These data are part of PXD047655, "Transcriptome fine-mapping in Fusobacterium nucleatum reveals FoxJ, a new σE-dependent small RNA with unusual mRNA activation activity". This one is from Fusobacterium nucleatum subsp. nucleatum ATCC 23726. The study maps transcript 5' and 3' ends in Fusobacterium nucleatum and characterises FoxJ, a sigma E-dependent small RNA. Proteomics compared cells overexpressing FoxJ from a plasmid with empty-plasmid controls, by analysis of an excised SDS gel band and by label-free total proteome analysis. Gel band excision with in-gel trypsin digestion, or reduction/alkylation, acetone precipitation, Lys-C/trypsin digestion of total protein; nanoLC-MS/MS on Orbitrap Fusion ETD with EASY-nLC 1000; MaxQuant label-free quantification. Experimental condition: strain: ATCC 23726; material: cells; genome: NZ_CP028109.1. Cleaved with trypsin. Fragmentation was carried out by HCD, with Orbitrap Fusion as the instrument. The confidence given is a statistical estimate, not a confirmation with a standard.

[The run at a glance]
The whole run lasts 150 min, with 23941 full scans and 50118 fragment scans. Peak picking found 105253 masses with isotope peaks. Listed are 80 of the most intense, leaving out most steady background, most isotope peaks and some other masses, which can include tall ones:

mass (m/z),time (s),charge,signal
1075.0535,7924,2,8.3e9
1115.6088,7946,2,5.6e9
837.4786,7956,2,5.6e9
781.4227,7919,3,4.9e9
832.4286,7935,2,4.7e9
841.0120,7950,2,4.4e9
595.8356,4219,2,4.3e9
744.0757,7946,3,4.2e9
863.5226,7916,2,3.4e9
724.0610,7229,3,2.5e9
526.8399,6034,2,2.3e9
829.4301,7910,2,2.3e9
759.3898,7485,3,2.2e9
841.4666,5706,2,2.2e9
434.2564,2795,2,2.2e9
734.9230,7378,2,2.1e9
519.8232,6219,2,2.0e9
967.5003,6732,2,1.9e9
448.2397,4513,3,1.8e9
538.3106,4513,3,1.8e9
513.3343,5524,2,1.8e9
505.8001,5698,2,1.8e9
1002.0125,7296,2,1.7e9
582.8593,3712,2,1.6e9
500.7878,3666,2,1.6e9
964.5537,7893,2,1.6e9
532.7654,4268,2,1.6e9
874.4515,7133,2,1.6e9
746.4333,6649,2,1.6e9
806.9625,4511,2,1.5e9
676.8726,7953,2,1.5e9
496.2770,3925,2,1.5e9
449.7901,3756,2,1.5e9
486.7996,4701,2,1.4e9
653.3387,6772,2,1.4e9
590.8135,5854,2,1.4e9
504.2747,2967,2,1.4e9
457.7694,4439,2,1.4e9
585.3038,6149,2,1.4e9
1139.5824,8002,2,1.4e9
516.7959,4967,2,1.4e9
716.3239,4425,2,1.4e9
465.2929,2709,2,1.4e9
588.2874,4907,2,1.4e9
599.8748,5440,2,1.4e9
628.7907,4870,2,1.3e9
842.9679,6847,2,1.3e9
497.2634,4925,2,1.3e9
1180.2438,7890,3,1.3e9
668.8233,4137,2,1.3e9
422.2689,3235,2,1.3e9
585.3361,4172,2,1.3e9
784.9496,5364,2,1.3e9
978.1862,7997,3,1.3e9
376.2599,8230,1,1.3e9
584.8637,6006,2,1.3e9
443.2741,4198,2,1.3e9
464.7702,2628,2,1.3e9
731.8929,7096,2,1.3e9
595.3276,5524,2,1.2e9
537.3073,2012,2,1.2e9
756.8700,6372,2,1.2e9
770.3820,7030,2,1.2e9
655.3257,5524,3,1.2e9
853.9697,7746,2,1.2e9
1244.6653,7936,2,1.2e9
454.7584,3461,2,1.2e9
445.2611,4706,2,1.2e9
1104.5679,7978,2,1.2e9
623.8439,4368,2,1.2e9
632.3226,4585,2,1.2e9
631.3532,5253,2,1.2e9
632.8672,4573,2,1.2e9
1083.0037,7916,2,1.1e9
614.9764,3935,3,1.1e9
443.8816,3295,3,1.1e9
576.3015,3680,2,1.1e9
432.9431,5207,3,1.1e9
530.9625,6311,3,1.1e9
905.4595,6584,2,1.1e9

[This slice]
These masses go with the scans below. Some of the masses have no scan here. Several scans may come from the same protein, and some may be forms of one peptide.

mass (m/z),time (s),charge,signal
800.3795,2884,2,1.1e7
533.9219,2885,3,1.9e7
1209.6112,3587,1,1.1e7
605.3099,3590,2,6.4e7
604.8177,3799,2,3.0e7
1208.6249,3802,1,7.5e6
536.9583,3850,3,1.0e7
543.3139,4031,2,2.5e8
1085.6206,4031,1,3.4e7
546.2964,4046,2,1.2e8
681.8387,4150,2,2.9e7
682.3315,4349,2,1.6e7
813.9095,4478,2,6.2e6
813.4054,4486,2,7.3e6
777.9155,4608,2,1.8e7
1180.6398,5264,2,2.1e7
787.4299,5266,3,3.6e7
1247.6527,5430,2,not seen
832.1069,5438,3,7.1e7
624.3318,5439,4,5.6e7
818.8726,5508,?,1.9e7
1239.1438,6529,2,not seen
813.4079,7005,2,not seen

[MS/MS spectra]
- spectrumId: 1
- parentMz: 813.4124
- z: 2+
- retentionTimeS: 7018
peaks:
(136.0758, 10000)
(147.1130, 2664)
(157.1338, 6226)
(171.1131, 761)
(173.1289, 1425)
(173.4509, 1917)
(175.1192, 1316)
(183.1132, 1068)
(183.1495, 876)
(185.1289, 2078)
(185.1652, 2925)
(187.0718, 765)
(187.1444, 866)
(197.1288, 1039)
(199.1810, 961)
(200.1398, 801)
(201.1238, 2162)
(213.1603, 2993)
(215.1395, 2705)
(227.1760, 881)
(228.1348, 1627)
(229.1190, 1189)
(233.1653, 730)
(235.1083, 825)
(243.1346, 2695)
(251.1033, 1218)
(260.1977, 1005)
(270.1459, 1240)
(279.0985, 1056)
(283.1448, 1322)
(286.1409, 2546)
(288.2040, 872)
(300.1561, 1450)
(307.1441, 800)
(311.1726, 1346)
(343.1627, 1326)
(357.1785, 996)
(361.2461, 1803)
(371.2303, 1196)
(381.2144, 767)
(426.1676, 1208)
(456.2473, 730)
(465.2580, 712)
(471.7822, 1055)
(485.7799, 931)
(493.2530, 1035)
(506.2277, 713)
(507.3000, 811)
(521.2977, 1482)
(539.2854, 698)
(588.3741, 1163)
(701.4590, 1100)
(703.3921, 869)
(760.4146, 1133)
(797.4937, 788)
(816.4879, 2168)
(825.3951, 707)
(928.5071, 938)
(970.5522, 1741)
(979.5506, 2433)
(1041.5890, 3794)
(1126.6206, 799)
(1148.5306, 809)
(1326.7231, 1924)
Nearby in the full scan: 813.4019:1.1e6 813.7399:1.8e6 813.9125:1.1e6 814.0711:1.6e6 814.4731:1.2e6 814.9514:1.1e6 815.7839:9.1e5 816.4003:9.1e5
First choice: IVIEGNSSGSMGIYAK - low
Protein: Outer membrane autotransporter barrel domain protein (HMPREF0397_1639, D5REK4), if the peptide is right
Annotation:
m/z 136.0758: immonium Y
m/z 147.1130: y1
m/z 185.1652: a2
m/z 200.1398: y2-18
m/z 201.1238: y2-17
m/z 213.1603: b2
m/z 300.1561: int. IEG
m/z 381.2144: y3

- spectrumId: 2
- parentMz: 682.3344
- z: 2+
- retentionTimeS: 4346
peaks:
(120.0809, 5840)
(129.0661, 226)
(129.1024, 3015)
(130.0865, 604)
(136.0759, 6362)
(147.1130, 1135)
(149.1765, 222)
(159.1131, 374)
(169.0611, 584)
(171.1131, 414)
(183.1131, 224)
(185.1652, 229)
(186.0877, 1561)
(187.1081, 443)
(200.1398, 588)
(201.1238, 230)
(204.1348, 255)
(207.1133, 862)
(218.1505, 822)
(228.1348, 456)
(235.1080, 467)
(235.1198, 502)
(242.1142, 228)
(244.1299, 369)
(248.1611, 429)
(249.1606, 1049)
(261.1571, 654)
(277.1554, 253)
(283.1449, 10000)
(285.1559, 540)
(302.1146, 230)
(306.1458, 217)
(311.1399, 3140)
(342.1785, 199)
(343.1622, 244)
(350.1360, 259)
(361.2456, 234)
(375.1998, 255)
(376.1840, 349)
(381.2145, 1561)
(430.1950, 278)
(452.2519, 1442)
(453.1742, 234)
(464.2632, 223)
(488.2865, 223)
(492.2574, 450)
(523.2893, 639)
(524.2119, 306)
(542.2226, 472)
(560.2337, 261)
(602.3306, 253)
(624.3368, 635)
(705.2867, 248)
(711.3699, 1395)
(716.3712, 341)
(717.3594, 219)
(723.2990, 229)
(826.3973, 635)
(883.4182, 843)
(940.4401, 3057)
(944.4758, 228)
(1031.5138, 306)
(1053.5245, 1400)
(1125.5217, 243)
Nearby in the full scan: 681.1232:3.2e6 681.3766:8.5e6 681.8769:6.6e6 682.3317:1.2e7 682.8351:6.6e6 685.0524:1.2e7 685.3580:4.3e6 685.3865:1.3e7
First choice: FYLGGN[Deamidated]STAAYAK - high
Protein: Outer membrane autotransporter barrel domain protein (HMPREF0397_1639, D5REK4)
Annotation:
m/z 120.0809: immonium F
m/z 129.1024: y1-18
m/z 130.0865: y1-17
m/z 136.0759: immonium Y
m/z 147.1130: y1
m/z 171.1131: int. LG
m/z 200.1398: y2-18
m/z 201.1238: y2-17
m/z 207.1133: int. AY-28
m/z 218.1505: y2
m/z 228.1348: int. LGG
m/z 235.1080: int. AY
m/z 244.1299: int. TAA
m/z 249.1606: int. YL-28
m/z 277.1554: int. YL
m/z 283.1449: a2
m/z 306.1458: int. AAY
m/z 311.1399: b2
m/z 343.1622: int. LGGN[Deamidated]
m/z 381.2145: y3
m/z 452.2519: y4
m/z 523.2893: y5
m/z 624.3368: y6
m/z 711.3699: y7
m/z 723.2990: b7-17
m/z 826.3973: y8
m/z 883.4182: y9
m/z 940.4401: y10
m/z 1053.5245: y11

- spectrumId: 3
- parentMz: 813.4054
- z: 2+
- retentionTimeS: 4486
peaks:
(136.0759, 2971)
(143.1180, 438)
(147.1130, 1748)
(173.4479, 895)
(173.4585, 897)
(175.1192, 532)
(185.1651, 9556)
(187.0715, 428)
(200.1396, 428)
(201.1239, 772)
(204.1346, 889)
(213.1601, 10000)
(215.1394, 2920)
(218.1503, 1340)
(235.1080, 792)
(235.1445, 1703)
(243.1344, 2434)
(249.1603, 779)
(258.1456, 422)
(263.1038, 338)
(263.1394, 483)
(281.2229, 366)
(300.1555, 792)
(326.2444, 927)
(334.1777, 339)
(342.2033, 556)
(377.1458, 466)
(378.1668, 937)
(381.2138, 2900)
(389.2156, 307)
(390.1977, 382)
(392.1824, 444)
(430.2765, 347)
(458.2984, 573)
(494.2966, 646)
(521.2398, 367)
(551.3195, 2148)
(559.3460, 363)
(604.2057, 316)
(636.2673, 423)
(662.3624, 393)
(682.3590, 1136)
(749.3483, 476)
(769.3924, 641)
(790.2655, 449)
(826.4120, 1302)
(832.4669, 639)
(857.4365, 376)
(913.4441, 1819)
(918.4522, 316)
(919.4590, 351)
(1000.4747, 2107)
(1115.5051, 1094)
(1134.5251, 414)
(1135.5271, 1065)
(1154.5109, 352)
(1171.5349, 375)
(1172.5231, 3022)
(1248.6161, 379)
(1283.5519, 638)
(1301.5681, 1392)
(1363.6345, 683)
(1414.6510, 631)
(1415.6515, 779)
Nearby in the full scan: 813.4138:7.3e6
First choice: IVIEGNSSGSMGIYAK - fairly high
Protein: Outer membrane autotransporter barrel domain protein (HMPREF0397_1639, D5REK4)
Annotation:
m/z 136.0759: immonium Y
m/z 147.1130: y1
m/z 185.1651: a2
m/z 187.0715: int. EG
m/z 200.1396: y2-18
m/z 201.1239: y2-17
m/z 213.1601: b2
m/z 215.1394: int. IE-28
m/z 218.1503: y2
m/z 235.1080: int. YA
m/z 243.1344: int. IE
m/z 300.1555: int. IEG
m/z 326.2444: b3
m/z 334.1777: int. GIY
m/z 342.2033: int. VIE
m/z 381.2138: y3
m/z 494.2966: y4
m/z 551.3195: y5
m/z 682.3590: y6
m/z 769.3924: y7
m/z 826.4120: y8
m/z 857.4365: b9
m/z 913.4441: y9
m/z 1000.4747: y10
m/z 1115.5051: b12-17
m/z 1154.5109: y12-17
m/z 1171.5349: y12
m/z 1283.5519: y13-17

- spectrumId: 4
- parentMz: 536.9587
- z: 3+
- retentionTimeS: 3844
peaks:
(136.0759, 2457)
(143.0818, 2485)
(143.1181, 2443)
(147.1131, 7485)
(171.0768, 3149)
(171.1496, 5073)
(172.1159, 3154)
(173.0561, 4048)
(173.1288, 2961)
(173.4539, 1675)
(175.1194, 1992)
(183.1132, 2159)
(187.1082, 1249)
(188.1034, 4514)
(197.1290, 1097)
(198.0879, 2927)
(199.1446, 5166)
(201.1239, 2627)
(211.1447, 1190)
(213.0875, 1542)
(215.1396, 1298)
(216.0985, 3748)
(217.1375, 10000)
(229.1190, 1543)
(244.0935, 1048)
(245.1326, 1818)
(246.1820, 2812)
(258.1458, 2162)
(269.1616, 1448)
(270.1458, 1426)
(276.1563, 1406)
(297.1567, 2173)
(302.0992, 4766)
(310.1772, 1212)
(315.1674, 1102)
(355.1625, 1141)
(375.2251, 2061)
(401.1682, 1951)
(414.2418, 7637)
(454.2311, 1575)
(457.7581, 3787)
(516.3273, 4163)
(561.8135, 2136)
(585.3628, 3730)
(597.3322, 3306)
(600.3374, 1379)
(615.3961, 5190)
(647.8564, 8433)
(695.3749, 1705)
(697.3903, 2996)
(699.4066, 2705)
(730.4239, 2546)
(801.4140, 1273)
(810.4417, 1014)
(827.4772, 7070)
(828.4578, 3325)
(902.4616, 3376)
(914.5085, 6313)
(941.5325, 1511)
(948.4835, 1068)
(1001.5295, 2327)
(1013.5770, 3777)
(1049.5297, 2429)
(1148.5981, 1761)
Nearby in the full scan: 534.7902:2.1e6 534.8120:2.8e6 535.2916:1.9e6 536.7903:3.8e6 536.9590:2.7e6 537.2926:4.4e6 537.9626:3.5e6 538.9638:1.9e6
First choice: NTVTAGDK[Methyl]ITSNFVK - medium; NTVTAGD[Methyl]KITSNFVK - very low
Too few site-determining ions to place the modification firmly.
Protein: Outer membrane autotransporter barrel domain protein (HMPREF0397_1639, D5REK4)
Annotation for the first candidate:
m/z 147.1131: y1
m/z 188.1034: a2
m/z 197.1290: y3^2
m/z 198.0879: b2-18
m/z 216.0985: b2
m/z 244.0935: int. AGD
m/z 246.1820: y2
m/z 297.1567: b3-18
m/z 315.1674: b3
m/z 561.8135: y10^2
m/z 597.3322: y11^2
m/z 647.8564: y12^2
m/z 695.3749: y6
m/z 697.3903: y13^2
m/z 801.4140: b8

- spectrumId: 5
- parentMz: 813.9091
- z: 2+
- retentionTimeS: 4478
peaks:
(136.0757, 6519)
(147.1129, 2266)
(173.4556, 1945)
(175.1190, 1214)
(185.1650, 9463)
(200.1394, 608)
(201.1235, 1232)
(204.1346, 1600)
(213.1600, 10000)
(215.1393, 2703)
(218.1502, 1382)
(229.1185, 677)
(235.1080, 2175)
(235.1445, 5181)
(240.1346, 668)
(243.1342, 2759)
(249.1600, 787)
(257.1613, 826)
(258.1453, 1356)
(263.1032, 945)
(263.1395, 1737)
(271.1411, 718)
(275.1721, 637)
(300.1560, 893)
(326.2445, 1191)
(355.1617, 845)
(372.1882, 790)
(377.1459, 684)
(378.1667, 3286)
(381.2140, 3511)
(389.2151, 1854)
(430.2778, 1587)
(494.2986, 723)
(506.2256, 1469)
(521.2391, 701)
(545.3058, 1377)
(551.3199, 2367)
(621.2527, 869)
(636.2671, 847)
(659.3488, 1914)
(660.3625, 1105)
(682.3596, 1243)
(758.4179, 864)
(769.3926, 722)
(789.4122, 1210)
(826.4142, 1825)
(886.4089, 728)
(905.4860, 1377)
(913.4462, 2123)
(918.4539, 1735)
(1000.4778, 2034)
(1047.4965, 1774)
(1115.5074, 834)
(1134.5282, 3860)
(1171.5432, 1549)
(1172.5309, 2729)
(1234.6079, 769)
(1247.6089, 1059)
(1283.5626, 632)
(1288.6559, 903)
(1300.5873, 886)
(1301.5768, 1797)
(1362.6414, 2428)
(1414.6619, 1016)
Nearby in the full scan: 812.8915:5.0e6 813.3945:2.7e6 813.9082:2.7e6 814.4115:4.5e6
Compared with scan 3, the neutral mass is about 1.01 Da heavier. Recurring here: that scan's y3, y4, y5, y6, y7, y8, y9 and y10. Moved by the same mass: scan 3's y12 to 1172.5309.
First choice: IVIEGN[Deamidated]SSGSMGIYAK - high
Protein: Outer membrane autotransporter barrel domain protein (HMPREF0397_1639, D5REK4)
Annotation:
m/z 136.0757: immonium Y
m/z 147.1129: y1
m/z 185.1650: a2
m/z 200.1394: y2-18
m/z 201.1235: y2-17
m/z 213.1600: b2
m/z 215.1393: int. IE-28
m/z 218.1502: y2
m/z 235.1080: int. YA
m/z 243.1342: int. IE
m/z 300.1560: int. IEG
m/z 326.2445: b3
m/z 381.2140: y3
m/z 494.2986: y4
m/z 551.3199: y5
m/z 682.3596: y6
m/z 769.3926: y7
m/z 826.4142: y8
m/z 913.4462: y9
m/z 1000.4778: y10
m/z 1115.5074: y11
m/z 1172.5309: y12
m/z 1283.5626: y13-18
m/z 1301.5768: y13
m/z 1414.6619: y14

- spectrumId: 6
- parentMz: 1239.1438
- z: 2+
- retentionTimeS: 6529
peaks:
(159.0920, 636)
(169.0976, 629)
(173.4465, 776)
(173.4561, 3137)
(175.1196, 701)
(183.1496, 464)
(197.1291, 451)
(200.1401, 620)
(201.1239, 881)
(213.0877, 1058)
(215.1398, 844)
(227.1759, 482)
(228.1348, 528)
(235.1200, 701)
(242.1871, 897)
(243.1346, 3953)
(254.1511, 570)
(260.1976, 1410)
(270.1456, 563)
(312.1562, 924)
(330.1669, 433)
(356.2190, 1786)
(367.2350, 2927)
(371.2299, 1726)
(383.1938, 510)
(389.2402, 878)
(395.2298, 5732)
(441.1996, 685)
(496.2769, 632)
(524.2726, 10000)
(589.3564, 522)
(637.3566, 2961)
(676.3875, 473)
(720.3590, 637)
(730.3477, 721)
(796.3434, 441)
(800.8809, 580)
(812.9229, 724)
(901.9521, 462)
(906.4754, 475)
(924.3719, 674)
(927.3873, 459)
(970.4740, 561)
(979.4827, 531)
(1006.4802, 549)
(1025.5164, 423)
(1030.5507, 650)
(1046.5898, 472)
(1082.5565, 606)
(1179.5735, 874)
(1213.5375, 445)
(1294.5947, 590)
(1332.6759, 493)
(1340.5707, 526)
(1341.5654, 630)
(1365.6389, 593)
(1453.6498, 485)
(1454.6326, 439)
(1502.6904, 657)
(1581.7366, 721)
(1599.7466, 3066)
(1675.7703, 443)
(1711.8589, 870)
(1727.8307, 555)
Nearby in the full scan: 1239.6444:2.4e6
First choice: [Gln->pyro-Glu]-QGILELIKPHADSGETESSIELK - high
Protein: Outer membrane autotransporter barrel domain protein (HMPREF0397_1639, D5REK4)
Annotation:
m/z 201.1239: int. SI
m/z 215.1398: int. LE-28
m/z 227.1759: int. IL
m/z 235.1200: int. PH
m/z 242.1871: y2-18
m/z 243.1346: int. LE
m/z 254.1511: a3
m/z 260.1976: y2
m/z 312.1562: int. SIE-18
m/z 330.1669: int. SIE
m/z 356.2190: int. ILE
m/z 367.2350: a4
m/z 371.2299: y3-18
m/z 389.2402: y3
m/z 395.2298: b4
m/z 496.2769: a5
m/z 524.2726: b5
m/z 589.3564: y5
m/z 637.3566: b6
m/z 676.3875: y6
m/z 906.4754: y8
m/z 979.4827: b19-18^2
m/z 1179.5735: y11
m/z 1294.5947: y12
m/z 1365.6389: y13
m/z 1502.6904: y14
m/z 1581.7366: y15-18
m/z 1599.7466: y15
m/z 1727.8307: y16

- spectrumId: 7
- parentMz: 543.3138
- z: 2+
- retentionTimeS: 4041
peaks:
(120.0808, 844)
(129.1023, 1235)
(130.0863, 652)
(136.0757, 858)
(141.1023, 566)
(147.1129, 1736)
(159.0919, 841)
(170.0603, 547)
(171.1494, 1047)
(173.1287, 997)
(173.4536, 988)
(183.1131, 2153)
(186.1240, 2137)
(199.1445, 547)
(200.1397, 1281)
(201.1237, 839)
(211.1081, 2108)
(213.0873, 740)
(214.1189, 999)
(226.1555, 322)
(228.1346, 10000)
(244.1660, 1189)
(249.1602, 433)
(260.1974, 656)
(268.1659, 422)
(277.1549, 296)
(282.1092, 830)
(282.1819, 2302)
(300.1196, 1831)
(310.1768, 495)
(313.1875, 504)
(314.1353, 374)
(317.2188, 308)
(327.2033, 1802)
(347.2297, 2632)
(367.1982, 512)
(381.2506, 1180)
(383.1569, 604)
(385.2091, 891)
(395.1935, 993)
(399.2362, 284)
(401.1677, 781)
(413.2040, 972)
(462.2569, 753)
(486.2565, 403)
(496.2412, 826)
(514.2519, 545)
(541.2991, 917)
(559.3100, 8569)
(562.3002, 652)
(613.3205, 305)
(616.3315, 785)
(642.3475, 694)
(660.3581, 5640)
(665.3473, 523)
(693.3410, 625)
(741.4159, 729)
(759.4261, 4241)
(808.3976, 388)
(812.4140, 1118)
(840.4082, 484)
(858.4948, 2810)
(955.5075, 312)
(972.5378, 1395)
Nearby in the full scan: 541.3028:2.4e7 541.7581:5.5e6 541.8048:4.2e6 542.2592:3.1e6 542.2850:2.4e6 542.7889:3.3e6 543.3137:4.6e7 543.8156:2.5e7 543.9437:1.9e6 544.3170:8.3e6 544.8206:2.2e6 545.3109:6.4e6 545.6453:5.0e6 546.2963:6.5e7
First choice: INVVTPDSLK - high
Protein: Outer membrane autotransporter barrel domain protein (HMPREF0397_1639, D5REK4)
Annotation:
m/z 129.1023: y1-18
m/z 130.0863: y1-17
m/z 147.1129: y1
m/z 171.1494: int. VV-28
m/z 173.1287: int. VT-28
m/z 183.1131: int. VT-18
m/z 186.1240: int. NV-28
m/z 199.1445: int. VV
m/z 200.1397: a2
m/z 201.1237: int. VT
m/z 211.1081: b2-17
m/z 213.0873: int. PD
m/z 214.1189: int. NV
m/z 228.1346: b2
m/z 260.1974: y2
m/z 282.1092: int. PDS-18
m/z 300.1196: int. PDS
m/z 310.1768: b3-17
m/z 313.1875: int. NVV
m/z 314.1353: int. TPD
m/z 327.2033: b3
m/z 347.2297: y3
m/z 401.1677: int. TPDS
m/z 413.2040: int. VTPD
m/z 462.2569: y4
m/z 541.2991: y5-18
m/z 559.3100: y5
m/z 642.3475: y6-18
m/z 660.3581: y6
m/z 741.4159: y7-18
m/z 759.4261: y7
m/z 858.4948: y8
m/z 955.5075: y9-17
m/z 972.5378: y9

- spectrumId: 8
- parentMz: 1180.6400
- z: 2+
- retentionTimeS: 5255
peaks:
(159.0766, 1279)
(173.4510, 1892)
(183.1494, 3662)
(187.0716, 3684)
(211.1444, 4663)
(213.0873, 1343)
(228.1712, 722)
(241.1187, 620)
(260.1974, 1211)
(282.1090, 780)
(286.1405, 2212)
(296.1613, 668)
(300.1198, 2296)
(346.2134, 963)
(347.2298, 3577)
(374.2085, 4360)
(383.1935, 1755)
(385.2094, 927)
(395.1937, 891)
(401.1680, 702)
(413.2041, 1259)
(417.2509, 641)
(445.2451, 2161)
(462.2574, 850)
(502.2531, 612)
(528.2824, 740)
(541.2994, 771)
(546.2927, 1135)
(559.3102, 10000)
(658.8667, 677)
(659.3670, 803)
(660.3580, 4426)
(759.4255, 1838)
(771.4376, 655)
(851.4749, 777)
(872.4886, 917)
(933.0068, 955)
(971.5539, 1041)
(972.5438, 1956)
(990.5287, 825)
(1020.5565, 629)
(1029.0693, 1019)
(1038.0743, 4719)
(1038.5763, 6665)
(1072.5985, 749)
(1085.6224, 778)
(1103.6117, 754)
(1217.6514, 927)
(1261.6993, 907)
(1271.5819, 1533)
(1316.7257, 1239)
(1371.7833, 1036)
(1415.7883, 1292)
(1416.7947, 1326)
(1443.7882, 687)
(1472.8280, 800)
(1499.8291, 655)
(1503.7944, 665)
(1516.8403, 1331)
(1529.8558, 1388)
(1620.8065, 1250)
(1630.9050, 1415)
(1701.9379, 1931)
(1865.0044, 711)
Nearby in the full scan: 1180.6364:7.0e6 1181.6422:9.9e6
Relative to scan 7, the neutral mass is about 1274.65 Da heavier. The peaks in common include that scan's y2, y3, y4, y5, y6, y7 and y9.
First choice: DAVPLYATGTGSK[Methyl]INVVTPDSLK - fairly high
Protein: Outer membrane autotransporter barrel domain protein (HMPREF0397_1639, D5REK4)
Annotation:
m/z 159.0766: a2
m/z 183.1494: int. PL-28
m/z 187.0716: b2
m/z 211.1444: int. PL
m/z 213.0873: int. PD
m/z 260.1974: y2
m/z 282.1090: int. PDS-18
m/z 286.1405: b3
m/z 300.1198: int. PDS
m/z 347.2298: y3
m/z 374.2085: int. PLY
m/z 383.1935: b4
m/z 401.1680: int. TPDS
m/z 413.2041: int. VTPD
m/z 445.2451: int. PLYA
m/z 462.2574: y4
m/z 541.2994: y5-18
m/z 546.2927: int. PLYAT
m/z 559.3102: y5
m/z 660.3580: y6
m/z 759.4255: y7
m/z 851.4749: y17^2
m/z 933.0068: y18^2
m/z 972.5438: y9
m/z 1029.0693: y20-18^2
m/z 1038.0743: y20^2
m/z 1038.5763: y20^2 M+1
m/z 1085.6224: y10
m/z 1371.7833: y13
m/z 1472.8280: y14
m/z 1529.8558: y15
m/z 1630.9050: y16
m/z 1701.9379: y17
m/z 1865.0044: y18

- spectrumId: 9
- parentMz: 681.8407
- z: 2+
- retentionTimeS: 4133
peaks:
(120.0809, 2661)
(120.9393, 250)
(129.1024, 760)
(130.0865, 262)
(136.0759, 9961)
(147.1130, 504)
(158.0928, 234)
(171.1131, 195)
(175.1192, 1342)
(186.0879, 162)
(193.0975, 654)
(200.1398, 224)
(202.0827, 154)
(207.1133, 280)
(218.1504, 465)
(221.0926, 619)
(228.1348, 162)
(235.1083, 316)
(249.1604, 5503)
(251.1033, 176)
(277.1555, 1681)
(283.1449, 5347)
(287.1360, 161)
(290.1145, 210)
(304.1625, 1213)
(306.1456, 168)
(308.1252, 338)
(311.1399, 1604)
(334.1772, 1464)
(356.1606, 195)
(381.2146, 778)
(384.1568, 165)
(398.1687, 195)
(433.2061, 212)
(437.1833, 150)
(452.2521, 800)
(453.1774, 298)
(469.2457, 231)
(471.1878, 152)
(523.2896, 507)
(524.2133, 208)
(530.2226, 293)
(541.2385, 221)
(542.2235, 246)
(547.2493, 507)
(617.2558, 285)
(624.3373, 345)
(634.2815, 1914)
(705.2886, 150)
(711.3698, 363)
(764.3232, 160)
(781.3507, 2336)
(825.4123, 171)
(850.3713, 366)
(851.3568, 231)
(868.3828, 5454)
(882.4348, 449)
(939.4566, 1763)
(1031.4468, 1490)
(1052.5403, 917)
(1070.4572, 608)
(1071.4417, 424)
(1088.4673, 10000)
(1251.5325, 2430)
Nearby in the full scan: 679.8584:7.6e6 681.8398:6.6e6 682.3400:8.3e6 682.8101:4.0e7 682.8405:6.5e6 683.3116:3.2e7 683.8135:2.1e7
Against scan 2, this peptide measures about 0.99 Da lighter. Shared peaks include that scan's b2, y1, y2, y3, y4, y5, y6 and y7. Moved by the same mass: scan 2's y8 to 825.4123, y9 to 882.4348, y10 to 939.4566, y11 to 1052.5403.
First choice: FYLGGNSTAAYAK - high
Protein: Outer membrane autotransporter barrel domain protein (HMPREF0397_1639, D5REK4)
Annotation:
m/z 120.0809: immonium F
m/z 129.1024: y1-18
m/z 130.0865: y1-17
m/z 136.0759: immonium Y
m/z 147.1130: y1
m/z 200.1398: y2-18
m/z 218.1504: y2
m/z 228.1348: int. LGG
m/z 283.1449: a2
m/z 304.1625: y6-17^2
m/z 306.1456: int. AAY
m/z 311.1399: b2
m/z 381.2146: y3
m/z 433.2061: y9-17^2
m/z 452.2521: y4
m/z 523.2896: y5
m/z 624.3373: y6
m/z 711.3698: y7
m/z 825.4123: y8
m/z 882.4348: y9
m/z 939.4566: y10
m/z 1052.5403: y11
Probable second peptide in the scan: IYGYSFSNEER/2 at m/z 682.81, with y1 175.1192, b2 277.1555, b3 334.1772, y4 547.2493, y5 634.2815, y6 781.3507, y7 868.3828, y8 1031.4468, y9 1088.4673, y10 1251.5325

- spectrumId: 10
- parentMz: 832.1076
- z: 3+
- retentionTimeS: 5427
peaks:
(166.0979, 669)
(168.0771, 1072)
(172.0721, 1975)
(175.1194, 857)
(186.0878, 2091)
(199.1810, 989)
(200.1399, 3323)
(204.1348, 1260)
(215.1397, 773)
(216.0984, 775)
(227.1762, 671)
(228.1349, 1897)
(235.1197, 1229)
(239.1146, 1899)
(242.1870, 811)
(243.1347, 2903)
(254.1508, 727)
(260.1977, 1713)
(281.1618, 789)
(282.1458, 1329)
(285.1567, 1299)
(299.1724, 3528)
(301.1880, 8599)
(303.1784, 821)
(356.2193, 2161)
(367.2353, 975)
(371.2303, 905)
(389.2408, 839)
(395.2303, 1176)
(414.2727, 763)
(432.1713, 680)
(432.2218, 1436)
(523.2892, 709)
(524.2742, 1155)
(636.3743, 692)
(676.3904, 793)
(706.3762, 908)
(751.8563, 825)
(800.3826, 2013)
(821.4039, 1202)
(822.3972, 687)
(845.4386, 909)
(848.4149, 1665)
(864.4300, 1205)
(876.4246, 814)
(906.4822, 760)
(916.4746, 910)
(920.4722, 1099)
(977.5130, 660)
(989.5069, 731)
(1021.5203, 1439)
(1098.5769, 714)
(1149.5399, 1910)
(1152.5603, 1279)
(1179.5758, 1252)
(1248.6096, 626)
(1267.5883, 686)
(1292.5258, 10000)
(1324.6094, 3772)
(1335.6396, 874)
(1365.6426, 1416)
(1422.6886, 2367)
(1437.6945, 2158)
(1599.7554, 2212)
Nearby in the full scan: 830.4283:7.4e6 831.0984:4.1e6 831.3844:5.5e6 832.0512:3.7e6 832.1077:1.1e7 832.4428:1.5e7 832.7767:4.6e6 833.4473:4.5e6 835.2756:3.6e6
Against scan 6, this peptide measures about 17.03 Da heavier. The peaks in common include scan 6's y2, y3, y6, y8, y11, y13 and y15.
First choice: QGILELIKPHADSGETESSIELK - high
Protein: Outer membrane autotransporter barrel domain protein (HMPREF0397_1639, D5REK4)
Annotation:
m/z 168.0771: b2-18
m/z 186.0878: b2
m/z 242.1870: y2-18
m/z 260.1977: y2
m/z 281.1618: b3-18
m/z 282.1458: b3-17
m/z 299.1724: b3
m/z 356.2193: int. ILE
m/z 371.2303: y3-18
m/z 389.2408: y3
m/z 395.2303: b4-17
m/z 523.2892: b5-18
m/z 524.2742: b5-17
m/z 636.3743: b6-18
m/z 676.3904: y6
m/z 751.8563: y14^2
m/z 800.3826: y15^2
m/z 845.4386: b16^2
m/z 864.4300: y16^2
m/z 906.4822: y8
m/z 977.5130: y18^2
m/z 1098.5769: y20^2
m/z 1179.5758: y11
m/z 1365.6426: y13
m/z 1599.7554: y15

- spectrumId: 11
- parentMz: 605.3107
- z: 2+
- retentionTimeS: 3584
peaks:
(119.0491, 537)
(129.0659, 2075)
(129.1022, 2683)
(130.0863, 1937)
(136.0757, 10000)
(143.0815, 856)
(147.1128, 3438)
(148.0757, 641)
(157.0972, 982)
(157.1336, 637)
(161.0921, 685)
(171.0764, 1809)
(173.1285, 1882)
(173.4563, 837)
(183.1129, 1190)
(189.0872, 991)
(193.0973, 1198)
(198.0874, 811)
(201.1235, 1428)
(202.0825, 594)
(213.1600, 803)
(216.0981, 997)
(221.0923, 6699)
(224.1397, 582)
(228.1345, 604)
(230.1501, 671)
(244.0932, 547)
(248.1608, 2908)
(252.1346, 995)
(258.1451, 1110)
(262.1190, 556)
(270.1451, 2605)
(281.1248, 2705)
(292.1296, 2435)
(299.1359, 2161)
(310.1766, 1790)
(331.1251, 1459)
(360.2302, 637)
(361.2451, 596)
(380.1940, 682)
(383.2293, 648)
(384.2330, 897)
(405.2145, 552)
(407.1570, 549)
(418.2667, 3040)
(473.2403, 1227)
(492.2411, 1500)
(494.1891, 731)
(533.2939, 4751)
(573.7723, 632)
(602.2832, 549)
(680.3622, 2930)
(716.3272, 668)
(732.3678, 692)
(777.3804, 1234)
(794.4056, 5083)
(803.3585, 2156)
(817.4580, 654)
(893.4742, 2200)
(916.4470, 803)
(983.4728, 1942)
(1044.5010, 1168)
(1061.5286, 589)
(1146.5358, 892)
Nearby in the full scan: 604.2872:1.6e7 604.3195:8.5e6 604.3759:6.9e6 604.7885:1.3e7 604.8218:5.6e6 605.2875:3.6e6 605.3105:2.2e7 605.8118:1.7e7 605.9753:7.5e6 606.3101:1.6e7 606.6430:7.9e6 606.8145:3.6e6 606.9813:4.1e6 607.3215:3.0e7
First choice: GASTVNFDGITK - high
Protein: Outer membrane autotransporter barrel domain protein (HMPREF0397_1639, D5REK4) (or a close relative)
Annotation:
m/z 129.0659: b2
m/z 129.1022: y1-18
m/z 130.0863: y1-17
m/z 147.1128: y1
m/z 198.0874: b3-18
m/z 216.0981: b3
m/z 230.1501: y2-18
m/z 248.1608: y2
m/z 299.1359: b4-18
m/z 361.2451: y3
m/z 418.2667: y4
m/z 533.2939: y5
m/z 680.3622: y6
m/z 777.3804: y7-17
m/z 794.4056: y7
m/z 893.4742: y8
Probable second peptide in the scan: YGALSNEYYK/2 at m/z 604.29, with b2 221.0923, b3 292.1296, y2 310.1766, b4 405.2145, y3 473.2403, y4 602.2832, y5 716.3272, y6 803.3585, y7 916.4470, y9 1044.5010

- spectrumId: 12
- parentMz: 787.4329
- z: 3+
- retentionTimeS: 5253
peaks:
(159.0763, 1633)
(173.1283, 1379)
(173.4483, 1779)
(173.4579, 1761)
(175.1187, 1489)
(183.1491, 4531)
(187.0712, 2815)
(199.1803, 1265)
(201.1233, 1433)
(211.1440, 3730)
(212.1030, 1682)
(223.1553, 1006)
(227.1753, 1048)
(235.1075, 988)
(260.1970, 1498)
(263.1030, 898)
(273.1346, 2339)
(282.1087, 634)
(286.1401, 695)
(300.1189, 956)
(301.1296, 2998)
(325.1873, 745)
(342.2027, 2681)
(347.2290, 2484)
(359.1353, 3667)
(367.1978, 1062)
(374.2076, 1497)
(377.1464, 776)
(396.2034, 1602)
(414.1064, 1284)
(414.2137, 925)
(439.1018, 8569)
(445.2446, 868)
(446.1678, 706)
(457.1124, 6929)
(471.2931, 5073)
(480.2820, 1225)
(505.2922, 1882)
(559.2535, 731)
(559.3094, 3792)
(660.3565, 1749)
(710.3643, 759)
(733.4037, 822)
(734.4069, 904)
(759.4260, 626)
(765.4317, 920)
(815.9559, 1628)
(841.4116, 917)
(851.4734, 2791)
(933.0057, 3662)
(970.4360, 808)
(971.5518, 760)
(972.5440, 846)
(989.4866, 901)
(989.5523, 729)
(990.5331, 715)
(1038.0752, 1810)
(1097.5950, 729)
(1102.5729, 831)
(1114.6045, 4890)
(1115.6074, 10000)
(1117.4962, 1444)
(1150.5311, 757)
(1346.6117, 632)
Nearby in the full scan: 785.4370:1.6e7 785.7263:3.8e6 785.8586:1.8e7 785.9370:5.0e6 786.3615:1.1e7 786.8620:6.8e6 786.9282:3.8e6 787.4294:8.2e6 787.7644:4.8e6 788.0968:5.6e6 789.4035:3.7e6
Same neutral mass as scan 8, at another charge and at about the same time. Shared peaks include scan 8's y3, y5, y6, y7, y9, y17^2, y18^2 and y20^2.
First choice: DAVPLYATGTGSK[Methyl]INVVTPDSLK - medium
Protein: Outer membrane autotransporter barrel domain protein (HMPREF0397_1639, D5REK4), if the peptide is right
Annotation:
m/z 159.0763: a2
m/z 187.0712: b2
m/z 260.1970: y2
m/z 282.1087: int. PDS-18
m/z 286.1401: b3
m/z 300.1189: int. PDS
m/z 347.2290: y3
m/z 374.2076: int. PLY
m/z 445.2446: int. PLYA
m/z 559.3094: y5
m/z 660.3565: y6
m/z 759.4260: y7
m/z 765.4317: y15^2
m/z 815.9559: y16^2
m/z 851.4734: y17^2
m/z 933.0057: y18^2
m/z 972.5440: y9
m/z 989.4866: b10
m/z 989.5523: y19^2
m/z 1038.0752: y20^2
m/z 1114.6045: y22-17^2

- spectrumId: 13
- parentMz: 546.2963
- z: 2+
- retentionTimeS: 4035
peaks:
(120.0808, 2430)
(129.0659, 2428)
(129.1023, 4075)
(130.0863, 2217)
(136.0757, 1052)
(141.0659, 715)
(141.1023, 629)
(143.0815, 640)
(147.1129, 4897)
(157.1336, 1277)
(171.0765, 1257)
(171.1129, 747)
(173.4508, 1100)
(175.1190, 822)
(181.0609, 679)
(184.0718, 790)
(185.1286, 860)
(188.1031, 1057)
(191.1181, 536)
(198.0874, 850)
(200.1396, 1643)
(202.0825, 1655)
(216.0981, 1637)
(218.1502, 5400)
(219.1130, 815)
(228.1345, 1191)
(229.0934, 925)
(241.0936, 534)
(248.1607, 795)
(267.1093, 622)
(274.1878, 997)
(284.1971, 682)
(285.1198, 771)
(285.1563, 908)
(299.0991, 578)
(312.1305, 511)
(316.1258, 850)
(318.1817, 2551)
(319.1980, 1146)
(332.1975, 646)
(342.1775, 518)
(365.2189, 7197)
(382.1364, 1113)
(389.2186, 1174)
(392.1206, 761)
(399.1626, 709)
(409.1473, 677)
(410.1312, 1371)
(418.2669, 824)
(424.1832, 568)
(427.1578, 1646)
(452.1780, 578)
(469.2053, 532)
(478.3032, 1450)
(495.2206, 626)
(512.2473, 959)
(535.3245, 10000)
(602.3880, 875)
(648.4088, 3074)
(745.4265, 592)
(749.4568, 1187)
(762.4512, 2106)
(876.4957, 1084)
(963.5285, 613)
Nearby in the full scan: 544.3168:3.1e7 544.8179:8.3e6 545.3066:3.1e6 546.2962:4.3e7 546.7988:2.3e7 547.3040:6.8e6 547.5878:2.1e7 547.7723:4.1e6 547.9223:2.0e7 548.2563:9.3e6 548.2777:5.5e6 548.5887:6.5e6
First choice: AGSNNIGIFAK - high
Protein: Outer membrane autotransporter barrel domain protein (HMPREF0397_1639, D5REK4)
Annotation:
m/z 120.0808: immonium F
m/z 129.0659: b2
m/z 129.1023: y1-18
m/z 130.0863: y1-17
m/z 147.1129: y1
m/z 171.1129: int. IG
m/z 184.0718: int. SN-18
m/z 188.1031: a3
m/z 191.1181: int. FA-28
m/z 198.0874: b3-18
m/z 200.1396: y2-18
m/z 202.0825: int. SN
m/z 216.0981: b3
m/z 218.1502: y2
m/z 219.1130: int. FA
m/z 228.1345: int. NI
m/z 229.0934: int. NN
m/z 284.1971: int. IGI
m/z 285.1563: int. NIG
m/z 312.1305: b4-18
m/z 316.1258: int. SNN
m/z 318.1817: int. GIF
m/z 332.1975: int. IFA
m/z 342.1775: int. NNI
m/z 365.2189: y3
m/z 389.2186: int. GIFA
m/z 427.1578: b5-17
m/z 478.3032: y4
m/z 535.3245: y5
m/z 648.4088: y6
m/z 745.4265: y7-17
m/z 762.4512: y7
m/z 876.4957: y8
m/z 963.5285: y9
Probable second peptide in the scan: NTQFALVATK/2 at m/z 546.80, with y2 248.1607, y3 319.1980, y4 418.2669, y6 602.3880, y7 749.4568

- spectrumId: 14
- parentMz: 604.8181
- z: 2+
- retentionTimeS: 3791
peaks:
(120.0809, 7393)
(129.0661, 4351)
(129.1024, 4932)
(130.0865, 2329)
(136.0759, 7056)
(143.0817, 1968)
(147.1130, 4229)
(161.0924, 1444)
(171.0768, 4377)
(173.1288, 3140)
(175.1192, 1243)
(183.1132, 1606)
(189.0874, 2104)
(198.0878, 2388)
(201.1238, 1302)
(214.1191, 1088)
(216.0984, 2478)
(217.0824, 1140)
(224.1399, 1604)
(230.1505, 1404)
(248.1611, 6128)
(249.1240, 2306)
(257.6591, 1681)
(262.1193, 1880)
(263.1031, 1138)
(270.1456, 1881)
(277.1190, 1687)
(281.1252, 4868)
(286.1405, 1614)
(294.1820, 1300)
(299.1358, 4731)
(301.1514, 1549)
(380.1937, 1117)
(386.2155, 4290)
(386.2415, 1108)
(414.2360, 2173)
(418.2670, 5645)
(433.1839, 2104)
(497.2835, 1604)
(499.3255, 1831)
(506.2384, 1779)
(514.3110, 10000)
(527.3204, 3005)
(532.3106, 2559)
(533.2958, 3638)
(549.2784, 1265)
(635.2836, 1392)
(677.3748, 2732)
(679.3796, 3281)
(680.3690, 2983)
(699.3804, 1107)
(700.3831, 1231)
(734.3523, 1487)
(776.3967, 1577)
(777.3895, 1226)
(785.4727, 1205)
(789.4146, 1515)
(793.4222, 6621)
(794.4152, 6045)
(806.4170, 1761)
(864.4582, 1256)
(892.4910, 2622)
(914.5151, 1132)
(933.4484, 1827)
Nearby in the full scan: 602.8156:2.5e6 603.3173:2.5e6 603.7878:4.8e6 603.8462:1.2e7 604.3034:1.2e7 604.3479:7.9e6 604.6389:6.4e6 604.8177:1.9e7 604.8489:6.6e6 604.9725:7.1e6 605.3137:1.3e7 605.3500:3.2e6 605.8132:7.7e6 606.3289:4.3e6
First choice: GASTVNFNGITK - high
Protein: Outer membrane autotransporter barrel domain protein (HMPREF0397_1639, D5REK4)
Annotation:
m/z 120.0809: immonium F
m/z 129.0661: b2
m/z 129.1024: y1-18
m/z 130.0865: y1-17
m/z 147.1130: y1
m/z 198.0878: b3-18
m/z 216.0984: b3
m/z 230.1505: y2-18
m/z 248.1611: y2
m/z 299.1358: b4-18
m/z 418.2670: y4
m/z 433.1839: int. NFNG
m/z 532.3106: y5
m/z 679.3796: y6
m/z 776.3967: y7-17
m/z 793.4222: y7
m/z 892.4910: y8
Probable second peptide in the scan: KGDIIFDTDEYPNRK/3 at m/z 604.30, with b3 301.1514, b4 414.2360, y4 514.3110, b5 527.3204, y5 677.3748, b7 789.4146, y6 806.4170

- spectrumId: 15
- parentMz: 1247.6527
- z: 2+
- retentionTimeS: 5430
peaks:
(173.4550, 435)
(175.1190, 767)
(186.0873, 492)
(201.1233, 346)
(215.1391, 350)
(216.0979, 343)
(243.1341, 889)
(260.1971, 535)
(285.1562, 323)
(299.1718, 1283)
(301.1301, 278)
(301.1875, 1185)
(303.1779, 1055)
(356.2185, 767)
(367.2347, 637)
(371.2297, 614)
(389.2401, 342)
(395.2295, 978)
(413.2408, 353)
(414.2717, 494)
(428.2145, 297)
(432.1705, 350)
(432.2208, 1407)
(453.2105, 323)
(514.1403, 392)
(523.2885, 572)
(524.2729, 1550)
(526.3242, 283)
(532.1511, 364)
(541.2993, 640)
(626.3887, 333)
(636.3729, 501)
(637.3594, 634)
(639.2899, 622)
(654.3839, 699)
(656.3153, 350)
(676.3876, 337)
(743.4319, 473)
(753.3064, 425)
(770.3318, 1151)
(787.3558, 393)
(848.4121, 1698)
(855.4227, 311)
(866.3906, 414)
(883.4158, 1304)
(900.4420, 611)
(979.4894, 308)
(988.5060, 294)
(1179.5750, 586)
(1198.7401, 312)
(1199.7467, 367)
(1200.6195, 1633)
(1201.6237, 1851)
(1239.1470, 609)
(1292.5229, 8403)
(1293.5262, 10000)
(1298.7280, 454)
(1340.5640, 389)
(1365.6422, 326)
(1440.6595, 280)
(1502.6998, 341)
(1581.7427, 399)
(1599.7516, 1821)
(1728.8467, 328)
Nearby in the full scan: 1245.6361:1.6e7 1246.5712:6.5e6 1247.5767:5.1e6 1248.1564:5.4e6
Same neutral mass as scan 10, in a different charge state and at about the same time. Shared peaks include that scan's b2, b3, y2, y3, y6, y11, y13 and y15.
First choice: QGILELIKPHADSGETESSIELK - high
Protein: Outer membrane autotransporter barrel domain protein (HMPREF0397_1639, D5REK4)
Annotation:
m/z 186.0873: b2
m/z 260.1971: y2
m/z 299.1718: b3
m/z 356.2185: int. ILE
m/z 371.2297: y3-18
m/z 389.2401: y3
m/z 395.2295: b4-17
m/z 413.2408: int. GILE
m/z 523.2885: b5-18
m/z 524.2729: b5-17
m/z 541.2993: b5
m/z 626.3887: a6
m/z 636.3729: b6-18
m/z 637.3594: b6-17
m/z 639.2899: y12-17^2
m/z 654.3839: b6
m/z 676.3876: y6
m/z 855.4227: y16-18^2
m/z 1179.5750: y11
m/z 1239.1470: precursor-17^2
m/z 1365.6422: y13
m/z 1502.6998: y14
m/z 1581.7427: y15-18
m/z 1599.7516: y15

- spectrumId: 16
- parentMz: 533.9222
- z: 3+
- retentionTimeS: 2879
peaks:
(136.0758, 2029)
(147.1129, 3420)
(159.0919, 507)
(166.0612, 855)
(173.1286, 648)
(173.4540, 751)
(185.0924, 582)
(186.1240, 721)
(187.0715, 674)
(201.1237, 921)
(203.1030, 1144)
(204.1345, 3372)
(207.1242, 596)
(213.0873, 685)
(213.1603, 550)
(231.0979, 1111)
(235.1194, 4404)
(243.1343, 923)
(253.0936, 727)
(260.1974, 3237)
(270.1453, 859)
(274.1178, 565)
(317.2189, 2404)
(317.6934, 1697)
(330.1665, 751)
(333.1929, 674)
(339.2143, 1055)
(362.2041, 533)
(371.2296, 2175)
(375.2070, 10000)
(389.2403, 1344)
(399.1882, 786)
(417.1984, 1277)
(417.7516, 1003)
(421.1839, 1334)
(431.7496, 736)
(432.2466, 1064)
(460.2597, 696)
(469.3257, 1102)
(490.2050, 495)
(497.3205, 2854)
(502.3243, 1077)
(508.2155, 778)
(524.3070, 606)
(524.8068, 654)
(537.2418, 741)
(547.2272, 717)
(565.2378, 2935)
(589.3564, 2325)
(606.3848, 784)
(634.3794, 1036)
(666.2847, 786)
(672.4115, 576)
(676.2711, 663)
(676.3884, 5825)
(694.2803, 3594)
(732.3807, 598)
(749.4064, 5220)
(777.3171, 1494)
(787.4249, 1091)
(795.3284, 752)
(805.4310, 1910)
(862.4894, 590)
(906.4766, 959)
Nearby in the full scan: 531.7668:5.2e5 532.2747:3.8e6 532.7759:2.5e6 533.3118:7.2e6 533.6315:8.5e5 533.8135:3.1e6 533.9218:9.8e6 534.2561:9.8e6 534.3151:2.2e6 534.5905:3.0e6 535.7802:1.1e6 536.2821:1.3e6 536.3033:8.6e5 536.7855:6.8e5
Against scan 15, the neutral mass is about 894.55 Da lighter. Shared peaks include that scan's y2, y3 and y6.
First choice: PHADSGETESSIELK - high
Protein: Outer membrane autotransporter barrel domain protein (HMPREF0397_1639, D5REK4)
Annotation:
m/z 147.1129: y1
m/z 173.1286: int. SI-28
m/z 187.0715: int. AD
m/z 201.1237: int. SI
m/z 203.1030: int. ET-28
m/z 207.1242: a2
m/z 213.0873: int. ET-18
m/z 231.0979: int. ET
m/z 235.1194: b2
m/z 243.1343: int. IE
m/z 260.1974: y2
m/z 274.1178: b6-18^2
m/z 330.1665: int. SIE
m/z 371.2296: y3-18
m/z 389.2403: y3
m/z 417.1984: int. ESSI
m/z 421.1839: b4
m/z 490.2050: b5-18
m/z 502.3243: y4
m/z 508.2155: b5
m/z 537.2418: a6
m/z 547.2272: b6-18
m/z 565.2378: b6
m/z 589.3564: y5
m/z 666.2847: a7
m/z 676.2711: b7-18
m/z 676.3884: y6
m/z 694.2803: b7
m/z 777.3171: b8-18
m/z 787.4249: y7-18
m/z 795.3284: b8
m/z 805.4310: y7
m/z 906.4766: y8

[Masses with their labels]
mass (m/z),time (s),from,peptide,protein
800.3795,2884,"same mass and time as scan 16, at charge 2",PHADSGETESSIELK,Outer membrane autotransporter barrel domain protein (D5REK4)
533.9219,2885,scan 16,PHADSGETESSIELK,Outer membrane autotransporter barrel domain protein (D5REK4)
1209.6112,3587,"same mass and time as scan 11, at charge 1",GASTVNFDGITK,Outer membrane autotransporter barrel domain protein (D5REK4) (or a close relative)
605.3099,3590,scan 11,GASTVNFDGITK,Outer membrane autotransporter barrel domain protein (D5REK4) (or a close relative)
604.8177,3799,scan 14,GASTVNFNGITK,Outer membrane autotransporter barrel domain protein (D5REK4)
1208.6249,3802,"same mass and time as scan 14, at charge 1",GASTVNFNGITK,Outer membrane autotransporter barrel domain protein (D5REK4)
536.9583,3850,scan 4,NTVTAGDK[Methyl]ITSNFVK (site uncertain),Outer membrane autotransporter barrel domain protein (D5REK4)
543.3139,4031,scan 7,INVVTPDSLK,Outer membrane autotransporter barrel domain protein (D5REK4)
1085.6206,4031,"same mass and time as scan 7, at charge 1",INVVTPDSLK,Outer membrane autotransporter barrel domain protein (D5REK4)
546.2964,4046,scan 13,AGSNNIGIFAK,Outer membrane autotransporter barrel domain protein (D5REK4)
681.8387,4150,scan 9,FYLGGNSTAAYAK,Outer membrane autotransporter barrel domain protein (D5REK4)
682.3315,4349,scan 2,FYLGGN[Deamidated]STAAYAK,Outer membrane autotransporter barrel domain protein (D5REK4)
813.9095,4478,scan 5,IVIEGN[Deamidated]SSGSMGIYAK,Outer membrane autotransporter barrel domain protein (D5REK4)
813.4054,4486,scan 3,IVIEGNSSGSMGIYAK,Outer membrane autotransporter barrel domain protein (D5REK4)
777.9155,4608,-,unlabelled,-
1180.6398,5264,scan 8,DAVPLYATGTGSK[Methyl]INVVTPDSLK,Outer membrane autotransporter barrel domain protein (D5REK4)
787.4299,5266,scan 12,DAVPLYATGTGSK[Methyl]INVVTPDSLK (uncertain),"Outer membrane autotransporter barrel domain protein (D5REK4), if the peptide is right"
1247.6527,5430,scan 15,QGILELIKPHADSGETESSIELK,Outer membrane autotransporter barrel domain protein (D5REK4)
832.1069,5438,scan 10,QGILELIKPHADSGETESSIELK,Outer membrane autotransporter barrel domain protein (D5REK4)
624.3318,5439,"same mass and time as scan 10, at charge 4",QGILELIKPHADSGETESSIELK,Outer membrane autotransporter barrel domain protein (D5REK4)
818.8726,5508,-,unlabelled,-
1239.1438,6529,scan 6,[Gln->pyro-Glu]-QGILELIKPHADSGETESSIELK,Outer membrane autotransporter barrel domain protein (D5REK4)
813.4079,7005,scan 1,IVIEGNSSGSMGIYAK (uncertain),"Outer membrane autotransporter barrel domain protein (D5REK4), if the peptide is right"

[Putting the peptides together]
- Scans 2, 3, 4, 5, 6, 7, 8, 9, 10, 11, 13, 14, 15 and 16: 10 peptides of Outer membrane autotransporter barrel domain protein (HMPREF0397_1639, D5REK4). These scans cover residues 627-688 and 710-760 of its 3461 residues. 1 of the peptides could also come from a close relative. Scans 1 and 12 may belong here too.